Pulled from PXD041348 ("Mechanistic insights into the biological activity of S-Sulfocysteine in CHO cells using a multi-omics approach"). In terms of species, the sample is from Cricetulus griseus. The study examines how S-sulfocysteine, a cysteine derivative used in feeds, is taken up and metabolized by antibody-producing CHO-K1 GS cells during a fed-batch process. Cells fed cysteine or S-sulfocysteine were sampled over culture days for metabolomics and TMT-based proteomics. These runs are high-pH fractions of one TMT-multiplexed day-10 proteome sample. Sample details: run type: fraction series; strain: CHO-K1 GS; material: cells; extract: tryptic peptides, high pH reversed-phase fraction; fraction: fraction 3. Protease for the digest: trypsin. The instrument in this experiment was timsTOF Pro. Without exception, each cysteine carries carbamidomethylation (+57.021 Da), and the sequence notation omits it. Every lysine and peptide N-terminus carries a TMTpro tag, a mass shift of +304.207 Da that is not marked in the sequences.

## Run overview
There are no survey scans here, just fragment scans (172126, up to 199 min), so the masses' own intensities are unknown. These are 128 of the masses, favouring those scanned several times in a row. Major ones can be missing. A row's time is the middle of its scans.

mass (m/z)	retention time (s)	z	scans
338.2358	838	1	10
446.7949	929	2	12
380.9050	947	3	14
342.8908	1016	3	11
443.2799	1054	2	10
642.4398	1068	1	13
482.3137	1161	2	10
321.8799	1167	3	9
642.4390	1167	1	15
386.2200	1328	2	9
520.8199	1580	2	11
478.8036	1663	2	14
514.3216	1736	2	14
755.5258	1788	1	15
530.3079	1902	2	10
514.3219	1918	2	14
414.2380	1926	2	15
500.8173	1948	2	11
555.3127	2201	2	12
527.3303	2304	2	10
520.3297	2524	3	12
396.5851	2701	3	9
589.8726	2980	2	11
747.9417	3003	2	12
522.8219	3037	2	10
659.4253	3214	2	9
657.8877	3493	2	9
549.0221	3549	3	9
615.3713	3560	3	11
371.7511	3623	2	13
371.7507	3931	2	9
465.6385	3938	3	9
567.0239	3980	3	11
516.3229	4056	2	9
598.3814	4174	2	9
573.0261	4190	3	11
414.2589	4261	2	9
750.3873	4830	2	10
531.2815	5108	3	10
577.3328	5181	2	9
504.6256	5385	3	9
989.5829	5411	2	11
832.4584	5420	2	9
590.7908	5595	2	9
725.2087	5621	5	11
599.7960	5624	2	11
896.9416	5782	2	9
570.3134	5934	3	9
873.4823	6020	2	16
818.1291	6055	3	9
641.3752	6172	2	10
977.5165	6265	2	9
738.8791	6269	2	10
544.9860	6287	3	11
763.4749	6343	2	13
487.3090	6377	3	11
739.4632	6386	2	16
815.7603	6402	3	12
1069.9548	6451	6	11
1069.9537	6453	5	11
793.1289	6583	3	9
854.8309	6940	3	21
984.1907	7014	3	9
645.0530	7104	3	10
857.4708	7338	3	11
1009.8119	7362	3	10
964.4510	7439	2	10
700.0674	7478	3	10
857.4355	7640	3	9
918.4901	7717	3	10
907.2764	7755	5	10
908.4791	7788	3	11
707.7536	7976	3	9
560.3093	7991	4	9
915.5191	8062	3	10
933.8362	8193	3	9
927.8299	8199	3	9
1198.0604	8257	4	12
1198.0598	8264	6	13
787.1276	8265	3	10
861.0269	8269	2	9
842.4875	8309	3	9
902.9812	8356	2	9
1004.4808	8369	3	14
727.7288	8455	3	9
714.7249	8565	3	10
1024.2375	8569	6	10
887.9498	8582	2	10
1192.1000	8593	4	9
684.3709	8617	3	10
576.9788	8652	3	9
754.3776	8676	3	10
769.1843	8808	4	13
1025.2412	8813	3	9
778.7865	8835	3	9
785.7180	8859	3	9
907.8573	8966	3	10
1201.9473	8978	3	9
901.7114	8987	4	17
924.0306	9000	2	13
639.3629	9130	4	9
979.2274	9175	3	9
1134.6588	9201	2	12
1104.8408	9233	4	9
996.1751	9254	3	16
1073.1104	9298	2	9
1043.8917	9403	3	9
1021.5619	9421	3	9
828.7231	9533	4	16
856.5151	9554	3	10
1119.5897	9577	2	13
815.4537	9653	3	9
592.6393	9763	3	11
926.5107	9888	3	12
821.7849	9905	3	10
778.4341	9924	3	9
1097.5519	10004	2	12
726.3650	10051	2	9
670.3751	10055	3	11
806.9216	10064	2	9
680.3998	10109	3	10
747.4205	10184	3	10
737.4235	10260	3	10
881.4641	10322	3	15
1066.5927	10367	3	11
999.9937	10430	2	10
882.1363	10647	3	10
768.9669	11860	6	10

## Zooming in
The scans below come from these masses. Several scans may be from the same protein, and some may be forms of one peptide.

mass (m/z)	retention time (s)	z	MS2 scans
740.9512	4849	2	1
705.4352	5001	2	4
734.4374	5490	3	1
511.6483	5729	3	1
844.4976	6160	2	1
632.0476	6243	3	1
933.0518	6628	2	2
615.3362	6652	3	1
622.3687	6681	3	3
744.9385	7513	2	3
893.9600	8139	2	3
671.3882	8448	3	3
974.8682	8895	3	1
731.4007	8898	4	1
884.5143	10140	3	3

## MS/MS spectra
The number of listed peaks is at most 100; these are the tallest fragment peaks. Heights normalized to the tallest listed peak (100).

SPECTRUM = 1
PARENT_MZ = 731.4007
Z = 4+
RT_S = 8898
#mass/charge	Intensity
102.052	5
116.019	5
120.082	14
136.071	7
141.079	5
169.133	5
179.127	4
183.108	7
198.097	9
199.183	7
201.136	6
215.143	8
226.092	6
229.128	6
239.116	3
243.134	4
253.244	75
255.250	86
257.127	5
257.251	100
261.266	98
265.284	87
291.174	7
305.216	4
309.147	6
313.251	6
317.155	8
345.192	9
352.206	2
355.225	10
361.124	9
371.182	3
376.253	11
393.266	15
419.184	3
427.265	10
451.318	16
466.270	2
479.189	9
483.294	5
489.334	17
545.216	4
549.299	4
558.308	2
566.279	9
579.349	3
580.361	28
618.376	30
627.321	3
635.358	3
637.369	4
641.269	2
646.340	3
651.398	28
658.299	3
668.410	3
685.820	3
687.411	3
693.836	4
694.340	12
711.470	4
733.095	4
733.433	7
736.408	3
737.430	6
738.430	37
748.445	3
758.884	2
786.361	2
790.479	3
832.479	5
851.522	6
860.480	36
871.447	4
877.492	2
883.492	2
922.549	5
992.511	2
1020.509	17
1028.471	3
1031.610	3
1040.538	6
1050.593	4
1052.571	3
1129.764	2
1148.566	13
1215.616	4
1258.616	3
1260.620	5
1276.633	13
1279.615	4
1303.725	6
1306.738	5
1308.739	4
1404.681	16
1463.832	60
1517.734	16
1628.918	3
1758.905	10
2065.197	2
Interpreted peaks: 451.318 = y1; 580.361 = y2; 651.398 = y3; 738.430 = y4; 922.549 = y6; 376.253 = b1; 489.334 = b2; 618.376 = b3; 860.480 = b5; 1020.509 = b6; 1148.566 = b7; 1276.633 = b8; 1404.681 = b9; 1758.905 = b12; 1258.616 = b8-H2O; 832.479 = a5; 992.511 = a6; 483.294 = QIQL internal; 545.216 = QCQQ internal; 305.216 = intact tag
Interpretation: ALENQCQQQIQLIEALSAEK (99%)
Source protein: FYVE and coiled-coil domain-containing protein 1 (I79_015451, G3HWT7)

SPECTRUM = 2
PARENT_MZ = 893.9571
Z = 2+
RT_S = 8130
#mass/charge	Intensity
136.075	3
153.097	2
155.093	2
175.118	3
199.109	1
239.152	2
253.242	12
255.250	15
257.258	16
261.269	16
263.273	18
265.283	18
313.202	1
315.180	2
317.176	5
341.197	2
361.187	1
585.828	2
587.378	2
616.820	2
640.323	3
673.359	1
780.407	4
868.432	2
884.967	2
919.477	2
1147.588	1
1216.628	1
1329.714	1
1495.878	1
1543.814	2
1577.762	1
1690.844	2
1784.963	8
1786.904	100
Interpreted peaks: 175.118 = y1; 919.477 = y8; 1147.588 = y10; 640.323 = b3; 868.432 = b5; 1786.904 = parent; 136.075 = imm Y
Interpretation: GYDLDAAWPTFAR (90%)
Source protein: FYVE and coiled-coil domain-containing protein 1 (I79_015451, G3HWT7)

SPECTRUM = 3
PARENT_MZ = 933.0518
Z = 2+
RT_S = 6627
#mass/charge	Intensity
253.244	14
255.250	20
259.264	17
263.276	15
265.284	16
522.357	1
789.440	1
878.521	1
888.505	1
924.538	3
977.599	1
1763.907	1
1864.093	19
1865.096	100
Interpreted peaks: 522.357 = y2; 878.521 = y5; 977.599 = y6; 789.440 = b4; 888.505 = b5; 924.538 = parent-NH3++; 1865.096 = parent
Interpretation: LQNEVVDLQAK (90%)
Source protein: FYVE and coiled-coil domain-containing protein 1 (I79_015451, G3HWT7)

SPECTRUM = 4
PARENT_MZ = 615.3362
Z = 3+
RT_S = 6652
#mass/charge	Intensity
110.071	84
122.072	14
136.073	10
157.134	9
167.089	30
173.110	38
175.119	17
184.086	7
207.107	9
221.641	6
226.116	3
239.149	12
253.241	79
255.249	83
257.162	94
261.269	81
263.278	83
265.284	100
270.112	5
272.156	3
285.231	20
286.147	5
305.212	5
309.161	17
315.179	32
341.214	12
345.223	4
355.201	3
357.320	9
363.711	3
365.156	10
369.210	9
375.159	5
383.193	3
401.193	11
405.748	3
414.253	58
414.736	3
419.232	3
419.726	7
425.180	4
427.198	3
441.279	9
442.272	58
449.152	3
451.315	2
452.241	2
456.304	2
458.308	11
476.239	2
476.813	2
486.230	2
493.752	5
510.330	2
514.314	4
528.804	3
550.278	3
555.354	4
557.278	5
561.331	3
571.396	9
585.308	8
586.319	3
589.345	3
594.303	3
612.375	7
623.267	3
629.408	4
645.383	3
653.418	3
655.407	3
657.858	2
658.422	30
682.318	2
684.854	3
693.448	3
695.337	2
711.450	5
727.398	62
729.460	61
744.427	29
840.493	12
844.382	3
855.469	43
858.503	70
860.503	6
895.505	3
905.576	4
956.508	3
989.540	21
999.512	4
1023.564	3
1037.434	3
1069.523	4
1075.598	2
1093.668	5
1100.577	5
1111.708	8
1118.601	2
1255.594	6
Interpreted peaks: 175.119 = y1; 345.223 = y3; 458.308 = y4; 571.396 = y5; 658.422 = y6; 729.460 = y7; 858.503 = y8; 989.540 = y9; 442.272 = b1; 221.641 = b1++; 555.354 = b2; 612.375 = b3; 727.398 = b4; 855.469 = b5; 493.752 = b6++; 257.162 = y2-NH3; 441.279 = y4-NH3; 711.450 = y7-H2O; 840.493 = y8-H2O; 1100.577 = y10-NH3; 355.201 = b4-H2O++; 419.232 = b5-H2O++; 419.726 = b5-NH3++; 1255.594 = b9-H2O; 684.854 = b10-H2O++; 110.071 = imm H; 305.212 = intact tag
Interpretation: HLGDQMEASLLAVR (99%)
Source protein: FYVE and coiled-coil domain-containing protein 1 (I79_015451, G3HWT7)

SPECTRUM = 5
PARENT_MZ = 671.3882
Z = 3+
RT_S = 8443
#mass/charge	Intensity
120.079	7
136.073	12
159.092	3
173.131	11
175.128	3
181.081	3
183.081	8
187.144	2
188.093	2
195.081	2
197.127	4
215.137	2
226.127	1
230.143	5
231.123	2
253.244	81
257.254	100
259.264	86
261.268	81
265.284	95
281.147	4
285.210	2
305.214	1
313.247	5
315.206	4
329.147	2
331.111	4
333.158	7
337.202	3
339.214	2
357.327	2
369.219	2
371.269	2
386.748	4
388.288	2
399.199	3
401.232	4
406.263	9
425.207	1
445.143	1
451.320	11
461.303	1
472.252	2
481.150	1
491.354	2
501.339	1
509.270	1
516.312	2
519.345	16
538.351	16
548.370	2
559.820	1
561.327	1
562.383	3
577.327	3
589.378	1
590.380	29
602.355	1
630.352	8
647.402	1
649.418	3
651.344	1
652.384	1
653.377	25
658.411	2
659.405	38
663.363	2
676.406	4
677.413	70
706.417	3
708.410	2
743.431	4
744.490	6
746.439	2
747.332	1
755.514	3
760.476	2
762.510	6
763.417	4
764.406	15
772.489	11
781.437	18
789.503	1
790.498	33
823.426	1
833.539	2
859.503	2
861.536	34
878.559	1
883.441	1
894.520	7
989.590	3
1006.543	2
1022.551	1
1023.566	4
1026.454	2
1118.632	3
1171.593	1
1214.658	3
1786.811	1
Interpreted peaks: 451.320 = y1; 538.351 = y2; 653.377 = y3; 781.437 = y4; 894.520 = y5; 1023.566 = y6; 406.263 = b1; 519.345 = b2; 590.380 = b3; 677.413 = b4; 790.498 = b5; 861.536 = b6; 989.590 = b7; 1118.632 = b8; 764.406 = y4-NH3; 1006.543 = y6-NH3; 501.339 = b2-H2O; 659.405 = b4-H2O; 772.489 = b5-H2O; 491.354 = a2; 562.383 = a3; 649.418 = a4; 833.539 = a6; 329.147 = AQE internal; 305.214 = intact tag
Interpretation: TLASLAQELQDSK (99%)
Source protein: FYVE and coiled-coil domain-containing protein 1 (I79_015451, G3HWT7)
Another precursor seems to contribute: GPGNLLEMMYQEPAR, charge 3, m/z 670.67; its peaks: 472.252 = y4; 516.312 = b3; 630.352 = b4; 743.431 = b5

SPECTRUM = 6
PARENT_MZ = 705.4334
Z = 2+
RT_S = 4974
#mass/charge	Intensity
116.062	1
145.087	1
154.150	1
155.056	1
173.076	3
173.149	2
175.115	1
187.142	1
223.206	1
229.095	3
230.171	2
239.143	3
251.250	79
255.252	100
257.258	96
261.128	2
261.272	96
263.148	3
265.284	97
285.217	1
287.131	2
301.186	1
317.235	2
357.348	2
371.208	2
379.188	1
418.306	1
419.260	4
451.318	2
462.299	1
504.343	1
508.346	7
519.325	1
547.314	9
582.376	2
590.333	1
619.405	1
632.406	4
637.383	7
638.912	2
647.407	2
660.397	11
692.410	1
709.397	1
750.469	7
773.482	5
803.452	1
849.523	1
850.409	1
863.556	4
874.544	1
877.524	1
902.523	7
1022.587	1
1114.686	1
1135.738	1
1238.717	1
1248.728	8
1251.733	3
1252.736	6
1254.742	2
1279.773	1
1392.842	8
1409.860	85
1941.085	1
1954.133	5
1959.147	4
Interpreted peaks: 451.318 = y1; 508.346 = y2; 637.383 = y3; 750.469 = y4; 863.556 = y5; 419.260 = b1; 547.314 = b2; 660.397 = b3; 773.482 = b4; 902.523 = b5; 519.325 = a2; 632.406 = a3; 1409.860 = parent
Interpretation: NQLLEGK (90%)
Source protein: FYVE and coiled-coil domain-containing protein 1 (I79_015451, G3HWT7)

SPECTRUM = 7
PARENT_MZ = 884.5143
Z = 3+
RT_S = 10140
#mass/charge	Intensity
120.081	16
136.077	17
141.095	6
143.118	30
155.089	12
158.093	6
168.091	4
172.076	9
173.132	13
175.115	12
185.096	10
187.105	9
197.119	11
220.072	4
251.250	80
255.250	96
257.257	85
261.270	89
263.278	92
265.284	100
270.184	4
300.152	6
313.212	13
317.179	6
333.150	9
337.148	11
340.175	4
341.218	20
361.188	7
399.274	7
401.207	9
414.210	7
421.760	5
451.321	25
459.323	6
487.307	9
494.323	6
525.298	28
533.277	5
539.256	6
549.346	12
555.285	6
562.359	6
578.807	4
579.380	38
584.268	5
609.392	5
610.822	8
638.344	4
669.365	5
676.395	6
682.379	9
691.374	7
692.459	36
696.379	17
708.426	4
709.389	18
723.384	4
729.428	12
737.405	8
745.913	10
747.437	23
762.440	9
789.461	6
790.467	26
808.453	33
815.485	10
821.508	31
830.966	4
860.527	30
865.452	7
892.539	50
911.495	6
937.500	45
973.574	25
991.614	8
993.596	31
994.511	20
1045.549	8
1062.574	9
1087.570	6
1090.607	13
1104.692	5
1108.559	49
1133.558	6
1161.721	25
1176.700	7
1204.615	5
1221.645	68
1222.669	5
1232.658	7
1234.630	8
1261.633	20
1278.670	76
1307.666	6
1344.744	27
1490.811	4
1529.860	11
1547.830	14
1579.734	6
Interpreted peaks: 451.321 = y1; 579.380 = y2; 692.459 = y3; 821.508 = y4; 892.539 = y5; 991.614 = y6; 1104.692 = y7; 1161.721 = y8; 525.298 = b2; 709.389 = b4; 808.453 = b5; 937.500 = b6; 994.511 = b7; 1108.559 = b8; 1221.645 = b9; 1278.670 = b10; 1490.811 = b12; 1547.830 = b13; 562.359 = y2-NH3; 487.307 = y6-H2O++; 691.374 = b4-H2O; 1204.615 = b9-NH3; 1261.633 = b10-NH3; 270.184 = GLV internal; 341.218 = GLVA internal; 584.268 = PSVEGN internal; 136.077 = imm Y
Interpretation: GYPSVEGNIGLVGLVAELQK (99%)
Source protein: FYVE and coiled-coil domain-containing protein 1 (I79_015451, G3HWT7)
Another precursor seems to contribute: MLPTIIADNAGYDSADLVAQLR, charge 3, m/z 884.47; its peaks: 747.437 = b4; 860.527 = b5; 1087.570 = y10; 1307.666 = y12; 1344.744 = b10

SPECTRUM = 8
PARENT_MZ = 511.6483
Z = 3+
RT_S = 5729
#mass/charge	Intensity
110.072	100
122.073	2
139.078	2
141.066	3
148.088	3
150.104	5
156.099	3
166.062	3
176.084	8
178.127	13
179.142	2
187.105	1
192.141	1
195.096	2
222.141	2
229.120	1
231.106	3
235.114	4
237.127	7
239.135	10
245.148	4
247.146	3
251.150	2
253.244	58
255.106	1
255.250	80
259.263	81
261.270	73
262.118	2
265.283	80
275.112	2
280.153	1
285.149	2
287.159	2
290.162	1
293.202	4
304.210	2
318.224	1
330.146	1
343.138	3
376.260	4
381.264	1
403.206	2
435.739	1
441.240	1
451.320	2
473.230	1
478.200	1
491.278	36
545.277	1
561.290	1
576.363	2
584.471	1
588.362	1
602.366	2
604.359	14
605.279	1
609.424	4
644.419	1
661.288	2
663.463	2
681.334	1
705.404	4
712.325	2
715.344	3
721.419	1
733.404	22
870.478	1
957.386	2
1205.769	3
Interpreted peaks: 451.320 = y1; 663.463 = y3; 491.278 = b2; 604.359 = b3; 733.404 = b4; 870.478 = b5; 435.739 = b5++; 576.363 = a3; 110.072 = imm H
Interpretation: ADLEHLVK (30%)
Source protein: FYVE and coiled-coil domain-containing protein 1 (I79_015451, G3HWT7), if the peptide is right

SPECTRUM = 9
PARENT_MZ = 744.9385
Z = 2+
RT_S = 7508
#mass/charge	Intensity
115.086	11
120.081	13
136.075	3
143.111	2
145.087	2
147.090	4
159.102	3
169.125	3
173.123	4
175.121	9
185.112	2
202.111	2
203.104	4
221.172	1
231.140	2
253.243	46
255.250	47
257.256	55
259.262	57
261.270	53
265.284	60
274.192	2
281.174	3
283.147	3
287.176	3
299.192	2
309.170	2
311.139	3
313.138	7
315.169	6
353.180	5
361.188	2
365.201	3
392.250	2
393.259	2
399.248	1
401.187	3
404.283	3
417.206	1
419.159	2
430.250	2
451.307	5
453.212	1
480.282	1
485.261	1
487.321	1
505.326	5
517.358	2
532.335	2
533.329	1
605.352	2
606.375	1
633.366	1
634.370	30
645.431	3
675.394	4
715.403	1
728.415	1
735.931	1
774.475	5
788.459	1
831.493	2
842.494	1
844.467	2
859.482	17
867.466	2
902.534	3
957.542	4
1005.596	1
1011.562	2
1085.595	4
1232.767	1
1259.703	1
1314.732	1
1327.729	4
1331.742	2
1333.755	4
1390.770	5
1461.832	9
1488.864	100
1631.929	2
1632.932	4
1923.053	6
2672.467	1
Interpreted peaks: 175.121 = y1; 274.192 = y2; 715.403 = y6; 844.467 = y7; 957.542 = y8; 1085.595 = y10; 404.283 = b1; 532.335 = b3; 645.431 = b4; 774.475 = b5; 902.534 = b6; 1011.562 = y9-NH3; 735.931 = parent-H2O++
Interpretation: VGALEQLAEVR (90%)
Source protein: FYVE and coiled-coil domain-containing protein 1 (I79_015451, G3HWT7)

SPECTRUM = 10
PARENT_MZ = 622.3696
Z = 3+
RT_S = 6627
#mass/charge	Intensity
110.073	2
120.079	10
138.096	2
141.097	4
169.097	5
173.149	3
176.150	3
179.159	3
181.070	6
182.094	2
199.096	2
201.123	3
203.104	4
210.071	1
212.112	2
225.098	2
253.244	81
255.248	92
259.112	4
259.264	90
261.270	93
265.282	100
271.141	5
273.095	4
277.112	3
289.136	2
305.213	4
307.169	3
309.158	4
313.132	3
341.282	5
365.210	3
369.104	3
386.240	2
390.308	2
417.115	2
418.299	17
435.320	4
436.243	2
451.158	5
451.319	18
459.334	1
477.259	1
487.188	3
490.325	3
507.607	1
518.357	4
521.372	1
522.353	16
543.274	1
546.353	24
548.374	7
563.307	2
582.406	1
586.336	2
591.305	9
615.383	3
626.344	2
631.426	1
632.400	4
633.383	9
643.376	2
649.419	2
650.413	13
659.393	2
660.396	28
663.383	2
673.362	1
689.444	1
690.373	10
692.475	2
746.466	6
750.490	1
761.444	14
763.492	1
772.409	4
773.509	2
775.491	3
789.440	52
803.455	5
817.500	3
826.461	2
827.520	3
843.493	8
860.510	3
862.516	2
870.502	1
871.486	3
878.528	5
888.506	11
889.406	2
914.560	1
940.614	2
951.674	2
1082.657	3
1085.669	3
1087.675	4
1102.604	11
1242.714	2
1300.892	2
The same neutral mass as scan 3, at another charge and at about the same time. The peaks in common include scan 3's b4, b5, y2 and y5.
Interpreted peaks: 451.319 = y1; 522.353 = y2; 650.413 = y3; 763.492 = y4; 878.528 = y5; 418.299 = b1; 546.353 = b2; 660.396 = b3; 789.440 = b4; 888.506 = b5; 1102.604 = b7; 633.383 = y3-NH3; 746.466 = y4-NH3; 860.510 = y5-H2O; 643.376 = b3-NH3; 772.409 = b4-NH3; 870.502 = b5-H2O; 871.486 = b5-NH3; 390.308 = a1; 518.357 = a2; 632.400 = a3; 761.444 = a4; 305.213 = intact tag
Interpretation: LQNEVVDLQAK (99%)
Source protein: FYVE and coiled-coil domain-containing protein 1 (I79_015451, G3HWT7)
Another precursor seems to contribute: DGNVIFPAPTPK, charge 3, m/z 622.03; its peaks: 477.259 = b2; 548.374 = y2; 591.305 = b3; 649.419 = y3; 690.373 = b4; 803.455 = b5; 914.560 = y6

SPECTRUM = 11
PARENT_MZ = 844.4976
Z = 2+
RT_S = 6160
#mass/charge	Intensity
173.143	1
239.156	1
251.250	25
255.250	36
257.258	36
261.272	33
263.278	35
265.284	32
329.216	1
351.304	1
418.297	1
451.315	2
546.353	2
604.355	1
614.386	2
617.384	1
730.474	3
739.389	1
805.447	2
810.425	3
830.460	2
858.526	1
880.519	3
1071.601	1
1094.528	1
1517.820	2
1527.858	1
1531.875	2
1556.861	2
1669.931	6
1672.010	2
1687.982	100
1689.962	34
Interpreted peaks: 451.315 = y1; 614.386 = y2; 830.460 = y4; 1071.601 = y6; 418.297 = b1; 546.353 = b2; 617.384 = b3; 730.474 = b4; 858.526 = b5; 1687.982 = parent
Interpretation: LQALQTDYK (90%)
Source protein: FYVE and coiled-coil domain-containing protein 1 (I79_015451, G3HWT7)

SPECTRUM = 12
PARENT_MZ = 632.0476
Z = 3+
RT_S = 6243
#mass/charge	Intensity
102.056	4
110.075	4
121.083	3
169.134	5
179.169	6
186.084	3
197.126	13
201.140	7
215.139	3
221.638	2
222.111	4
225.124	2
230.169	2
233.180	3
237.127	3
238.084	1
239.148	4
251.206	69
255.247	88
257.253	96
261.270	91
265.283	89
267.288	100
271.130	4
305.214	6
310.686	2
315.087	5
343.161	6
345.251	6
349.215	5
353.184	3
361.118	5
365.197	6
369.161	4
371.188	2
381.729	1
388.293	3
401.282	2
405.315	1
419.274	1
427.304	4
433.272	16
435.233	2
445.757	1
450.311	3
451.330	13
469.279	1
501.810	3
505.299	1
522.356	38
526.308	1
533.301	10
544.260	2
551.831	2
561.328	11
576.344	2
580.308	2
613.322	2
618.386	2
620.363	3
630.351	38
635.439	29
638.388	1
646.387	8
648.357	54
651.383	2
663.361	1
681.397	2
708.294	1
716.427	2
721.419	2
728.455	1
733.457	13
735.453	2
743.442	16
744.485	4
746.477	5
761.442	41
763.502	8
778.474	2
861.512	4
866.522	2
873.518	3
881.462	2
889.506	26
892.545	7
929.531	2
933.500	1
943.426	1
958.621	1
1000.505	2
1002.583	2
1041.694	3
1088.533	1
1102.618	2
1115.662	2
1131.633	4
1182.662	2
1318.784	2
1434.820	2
Interpreted peaks: 522.356 = y2; 635.439 = y3; 763.502 = y4; 892.545 = y5; 433.272 = b1; 561.328 = b2; 648.357 = b3; 761.442 = b4; 889.506 = b5; 1002.583 = b6; 1131.633 = b7; 746.477 = y4-NH3; 1115.662 = y7-H2O; 630.351 = b3-H2O; 743.442 = b4-H2O; 620.363 = a3; 861.512 = a5; 102.056 = imm E; 305.214 = intact tag
Interpretation: QQSIQLEQLAK (99%)
Source protein: FYVE and coiled-coil domain-containing protein 1 (I79_015451, G3HWT7)

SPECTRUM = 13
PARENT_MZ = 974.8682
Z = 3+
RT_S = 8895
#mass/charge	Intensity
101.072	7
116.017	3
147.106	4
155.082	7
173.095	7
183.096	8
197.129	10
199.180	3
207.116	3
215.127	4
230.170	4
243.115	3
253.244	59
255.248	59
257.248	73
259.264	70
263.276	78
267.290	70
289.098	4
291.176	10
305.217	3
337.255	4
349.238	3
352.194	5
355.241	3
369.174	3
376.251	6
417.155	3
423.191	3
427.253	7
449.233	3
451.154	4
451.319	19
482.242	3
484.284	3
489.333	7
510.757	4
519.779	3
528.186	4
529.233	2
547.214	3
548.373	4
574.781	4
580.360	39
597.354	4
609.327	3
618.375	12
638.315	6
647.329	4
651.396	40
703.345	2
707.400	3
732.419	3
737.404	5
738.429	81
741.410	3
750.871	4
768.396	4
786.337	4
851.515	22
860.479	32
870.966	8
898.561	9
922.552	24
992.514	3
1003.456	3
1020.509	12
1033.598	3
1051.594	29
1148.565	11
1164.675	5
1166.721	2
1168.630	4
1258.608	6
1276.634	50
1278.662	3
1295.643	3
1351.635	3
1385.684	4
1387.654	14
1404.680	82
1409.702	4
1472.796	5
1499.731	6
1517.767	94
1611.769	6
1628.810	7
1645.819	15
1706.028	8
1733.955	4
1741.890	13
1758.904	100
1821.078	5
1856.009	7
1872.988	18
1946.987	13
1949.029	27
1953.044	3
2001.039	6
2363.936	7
The same neutral mass as scan 1, in a different charge state and at about the same time. Recurring here: that scan's b8, b9, b12, y1, y2, y3, y4 and y6.
Interpreted peaks: 451.319 = y1; 580.360 = y2; 651.396 = y3; 738.429 = y4; 851.515 = y5; 922.552 = y6; 1051.594 = y7; 1164.675 = y8; 376.251 = b1; 489.333 = b2; 618.375 = b3; 732.419 = b4; 860.479 = b5; 1020.509 = b6; 1148.565 = b7; 1276.634 = b8; 1404.680 = b9; 1517.767 = b10; 1645.819 = b11; 1758.904 = b12; 2001.039 = b14; 1258.608 = b8-H2O; 1387.654 = b9-NH3; 1628.810 = b11-NH3; 1741.890 = b12-NH3; 992.514 = a6; 289.098 = QC internal; 417.155 = QCQ internal; 427.253 = LIEA internal; 101.072 = imm Q
Interpretation: ALENQCQQQIQLIEALSAEK (99%)
Source protein: FYVE and coiled-coil domain-containing protein 1 (I79_015451, G3HWT7)

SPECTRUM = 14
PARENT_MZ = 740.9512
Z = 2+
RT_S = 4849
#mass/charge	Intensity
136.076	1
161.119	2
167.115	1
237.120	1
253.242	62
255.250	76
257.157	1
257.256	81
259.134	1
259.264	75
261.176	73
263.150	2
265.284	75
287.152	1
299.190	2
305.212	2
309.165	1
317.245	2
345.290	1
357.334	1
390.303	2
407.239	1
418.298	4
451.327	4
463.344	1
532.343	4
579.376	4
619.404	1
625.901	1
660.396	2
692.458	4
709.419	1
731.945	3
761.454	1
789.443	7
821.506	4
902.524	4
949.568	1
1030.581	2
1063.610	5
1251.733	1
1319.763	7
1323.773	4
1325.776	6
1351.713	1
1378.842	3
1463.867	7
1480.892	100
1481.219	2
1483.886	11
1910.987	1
Interpreted peaks: 451.327 = y1; 579.376 = y2; 692.458 = y3; 821.506 = y4; 949.568 = y5; 1063.610 = y6; 418.298 = b1; 532.343 = b2; 660.396 = b3; 789.443 = b4; 902.524 = b5; 1030.581 = b6; 390.303 = a1; 731.945 = parent-H2O++; 1480.892 = parent; 305.212 = intact tag
Interpretation: INQELQK (65%); or LNQEIQK (20%); or INQEIQK (5%)
The sequence fits with Ile and with Leu.
Source protein: FYVE and coiled-coil domain-containing protein 1 (I79_015451, G3HWT7)

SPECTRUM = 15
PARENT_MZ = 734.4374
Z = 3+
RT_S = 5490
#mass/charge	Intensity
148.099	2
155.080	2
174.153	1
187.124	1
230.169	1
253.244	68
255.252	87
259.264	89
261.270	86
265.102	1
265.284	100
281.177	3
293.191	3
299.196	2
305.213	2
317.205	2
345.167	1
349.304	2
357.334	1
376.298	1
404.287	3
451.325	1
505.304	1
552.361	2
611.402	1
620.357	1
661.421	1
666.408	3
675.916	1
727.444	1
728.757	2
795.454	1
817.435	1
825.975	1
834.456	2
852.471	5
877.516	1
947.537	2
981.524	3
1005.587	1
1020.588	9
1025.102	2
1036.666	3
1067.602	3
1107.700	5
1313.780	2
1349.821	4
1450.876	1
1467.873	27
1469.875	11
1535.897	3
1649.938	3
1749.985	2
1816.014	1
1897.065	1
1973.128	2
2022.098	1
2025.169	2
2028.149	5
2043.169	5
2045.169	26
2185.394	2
Interpreted peaks: 451.325 = y1; 552.361 = y2; 666.408 = y3; 795.454 = y4; 852.471 = y5; 981.524 = y6; 1036.666 = b4; 1107.700 = b5; 1349.821 = b7; 1535.897 = b9; 1649.938 = b10; 834.456 = y5-H2O; 728.757 = parent-NH3+++; 305.213 = intact tag
Interpretation: GKLEALEGENTK (90%)
Source protein: FYVE and coiled-coil domain-containing protein 1 (I79_015451, G3HWT7)

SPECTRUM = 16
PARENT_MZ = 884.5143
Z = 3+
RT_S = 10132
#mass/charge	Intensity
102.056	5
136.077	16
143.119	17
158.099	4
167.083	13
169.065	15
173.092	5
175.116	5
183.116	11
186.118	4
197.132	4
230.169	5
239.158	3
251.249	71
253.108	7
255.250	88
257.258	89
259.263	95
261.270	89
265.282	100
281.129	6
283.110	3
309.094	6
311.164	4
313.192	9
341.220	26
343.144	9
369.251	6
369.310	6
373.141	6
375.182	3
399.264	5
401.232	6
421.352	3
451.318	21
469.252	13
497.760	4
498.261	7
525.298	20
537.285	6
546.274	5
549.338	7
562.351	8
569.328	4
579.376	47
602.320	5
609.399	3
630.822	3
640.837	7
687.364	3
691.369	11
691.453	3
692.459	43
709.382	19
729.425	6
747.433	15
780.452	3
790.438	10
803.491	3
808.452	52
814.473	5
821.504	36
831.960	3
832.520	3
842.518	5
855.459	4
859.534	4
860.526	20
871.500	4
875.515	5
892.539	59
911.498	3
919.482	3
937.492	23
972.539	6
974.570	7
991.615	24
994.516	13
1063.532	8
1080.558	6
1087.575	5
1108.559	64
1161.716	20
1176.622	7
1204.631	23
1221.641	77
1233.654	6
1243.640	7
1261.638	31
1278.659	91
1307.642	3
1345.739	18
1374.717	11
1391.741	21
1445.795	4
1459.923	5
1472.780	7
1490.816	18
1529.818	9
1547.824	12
Same precursor as scan 7 and at about the same time. Shared peaks include that scan's b13, y1, y2, y3, y4, y5, y6 and y8.
Interpreted peaks: 451.318 = y1; 579.376 = y2; 692.459 = y3; 821.504 = y4; 892.539 = y5; 991.615 = y6; 1161.716 = y8; 525.298 = b2; 709.382 = b4; 808.452 = b5; 937.492 = b6; 994.516 = b7; 1108.559 = b8; 1221.641 = b9; 1278.659 = b10; 1391.741 = b11; 1490.816 = b12; 1547.824 = b13; 562.351 = y2-NH3; 803.491 = y4-H2O; 875.515 = y5-NH3; 974.570 = y6-NH3; 691.369 = b4-H2O; 790.438 = b5-H2O; 919.482 = b6-H2O; 1261.638 = b10-NH3; 1374.717 = b11-NH3; 1529.818 = b13-H2O; 780.452 = a5; 1080.558 = a8; 341.220 = GLVA internal; 369.251 = VGLV internal; 102.056 = imm E; 136.077 = imm Y
Interpretation: GYPSVEGNIGLVGLVAELQK (99%)
Source protein: FYVE and coiled-coil domain-containing protein 1 (I79_015451, G3HWT7)
Another precursor seems to contribute: MLPTIIADNAGYDSADLVAQLR, charge 3, m/z 884.47; its peaks: 549.338 = b2; 747.433 = b4; 814.473 = y7; 860.526 = b5; 972.539 = y9; 1087.575 = y10

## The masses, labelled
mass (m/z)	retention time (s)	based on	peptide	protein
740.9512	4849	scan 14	INQELQK (I or L uncertain)	FYVE and coiled-coil domain-containing protein 1 (G3HWT7)
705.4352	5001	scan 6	NQLLEGK	FYVE and coiled-coil domain-containing protein 1 (G3HWT7)
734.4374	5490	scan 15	GKLEALEGENTK	FYVE and coiled-coil domain-containing protein 1 (G3HWT7)
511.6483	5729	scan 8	ADLEHLVK (only a guess)	FYVE and coiled-coil domain-containing protein 1 (G3HWT7), if the peptide is right
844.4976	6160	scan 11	LQALQTDYK	FYVE and coiled-coil domain-containing protein 1 (G3HWT7)
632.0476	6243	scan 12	QQSIQLEQLAK	FYVE and coiled-coil domain-containing protein 1 (G3HWT7)
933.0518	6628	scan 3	LQNEVVDLQAK	FYVE and coiled-coil domain-containing protein 1 (G3HWT7)
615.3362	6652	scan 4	HLGDQMEASLLAVR	FYVE and coiled-coil domain-containing protein 1 (G3HWT7)
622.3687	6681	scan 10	LQNEVVDLQAK	FYVE and coiled-coil domain-containing protein 1 (G3HWT7)
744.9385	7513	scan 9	VGALEQLAEVR	FYVE and coiled-coil domain-containing protein 1 (G3HWT7)
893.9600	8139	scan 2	GYDLDAAWPTFAR	FYVE and coiled-coil domain-containing protein 1 (G3HWT7)
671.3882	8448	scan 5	TLASLAQELQDSK	FYVE and coiled-coil domain-containing protein 1 (G3HWT7)
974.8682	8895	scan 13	ALENQCQQQIQLIEALSAEK	FYVE and coiled-coil domain-containing protein 1 (G3HWT7)
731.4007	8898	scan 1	ALENQCQQQIQLIEALSAEK	FYVE and coiled-coil domain-containing protein 1 (G3HWT7)
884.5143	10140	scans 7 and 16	GYPSVEGNIGLVGLVAELQK	FYVE and coiled-coil domain-containing protein 1 (G3HWT7)

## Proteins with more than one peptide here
- Scans 1, 2, 3, 4, 5, 6, 7, 9, 10, 11, 12, 13, 14, 15 and 16: 12 peptides of FYVE and coiled-coil domain-containing protein 1 (I79_015451, G3HWT7). These scans cover residues 206-218, 318-337, 426-437, 444-454, 571-581, 632-638, 647-662, 687-700, 747-766, 798-808 and 935-947 of its 1488 residues. Scan 8 may belong here too.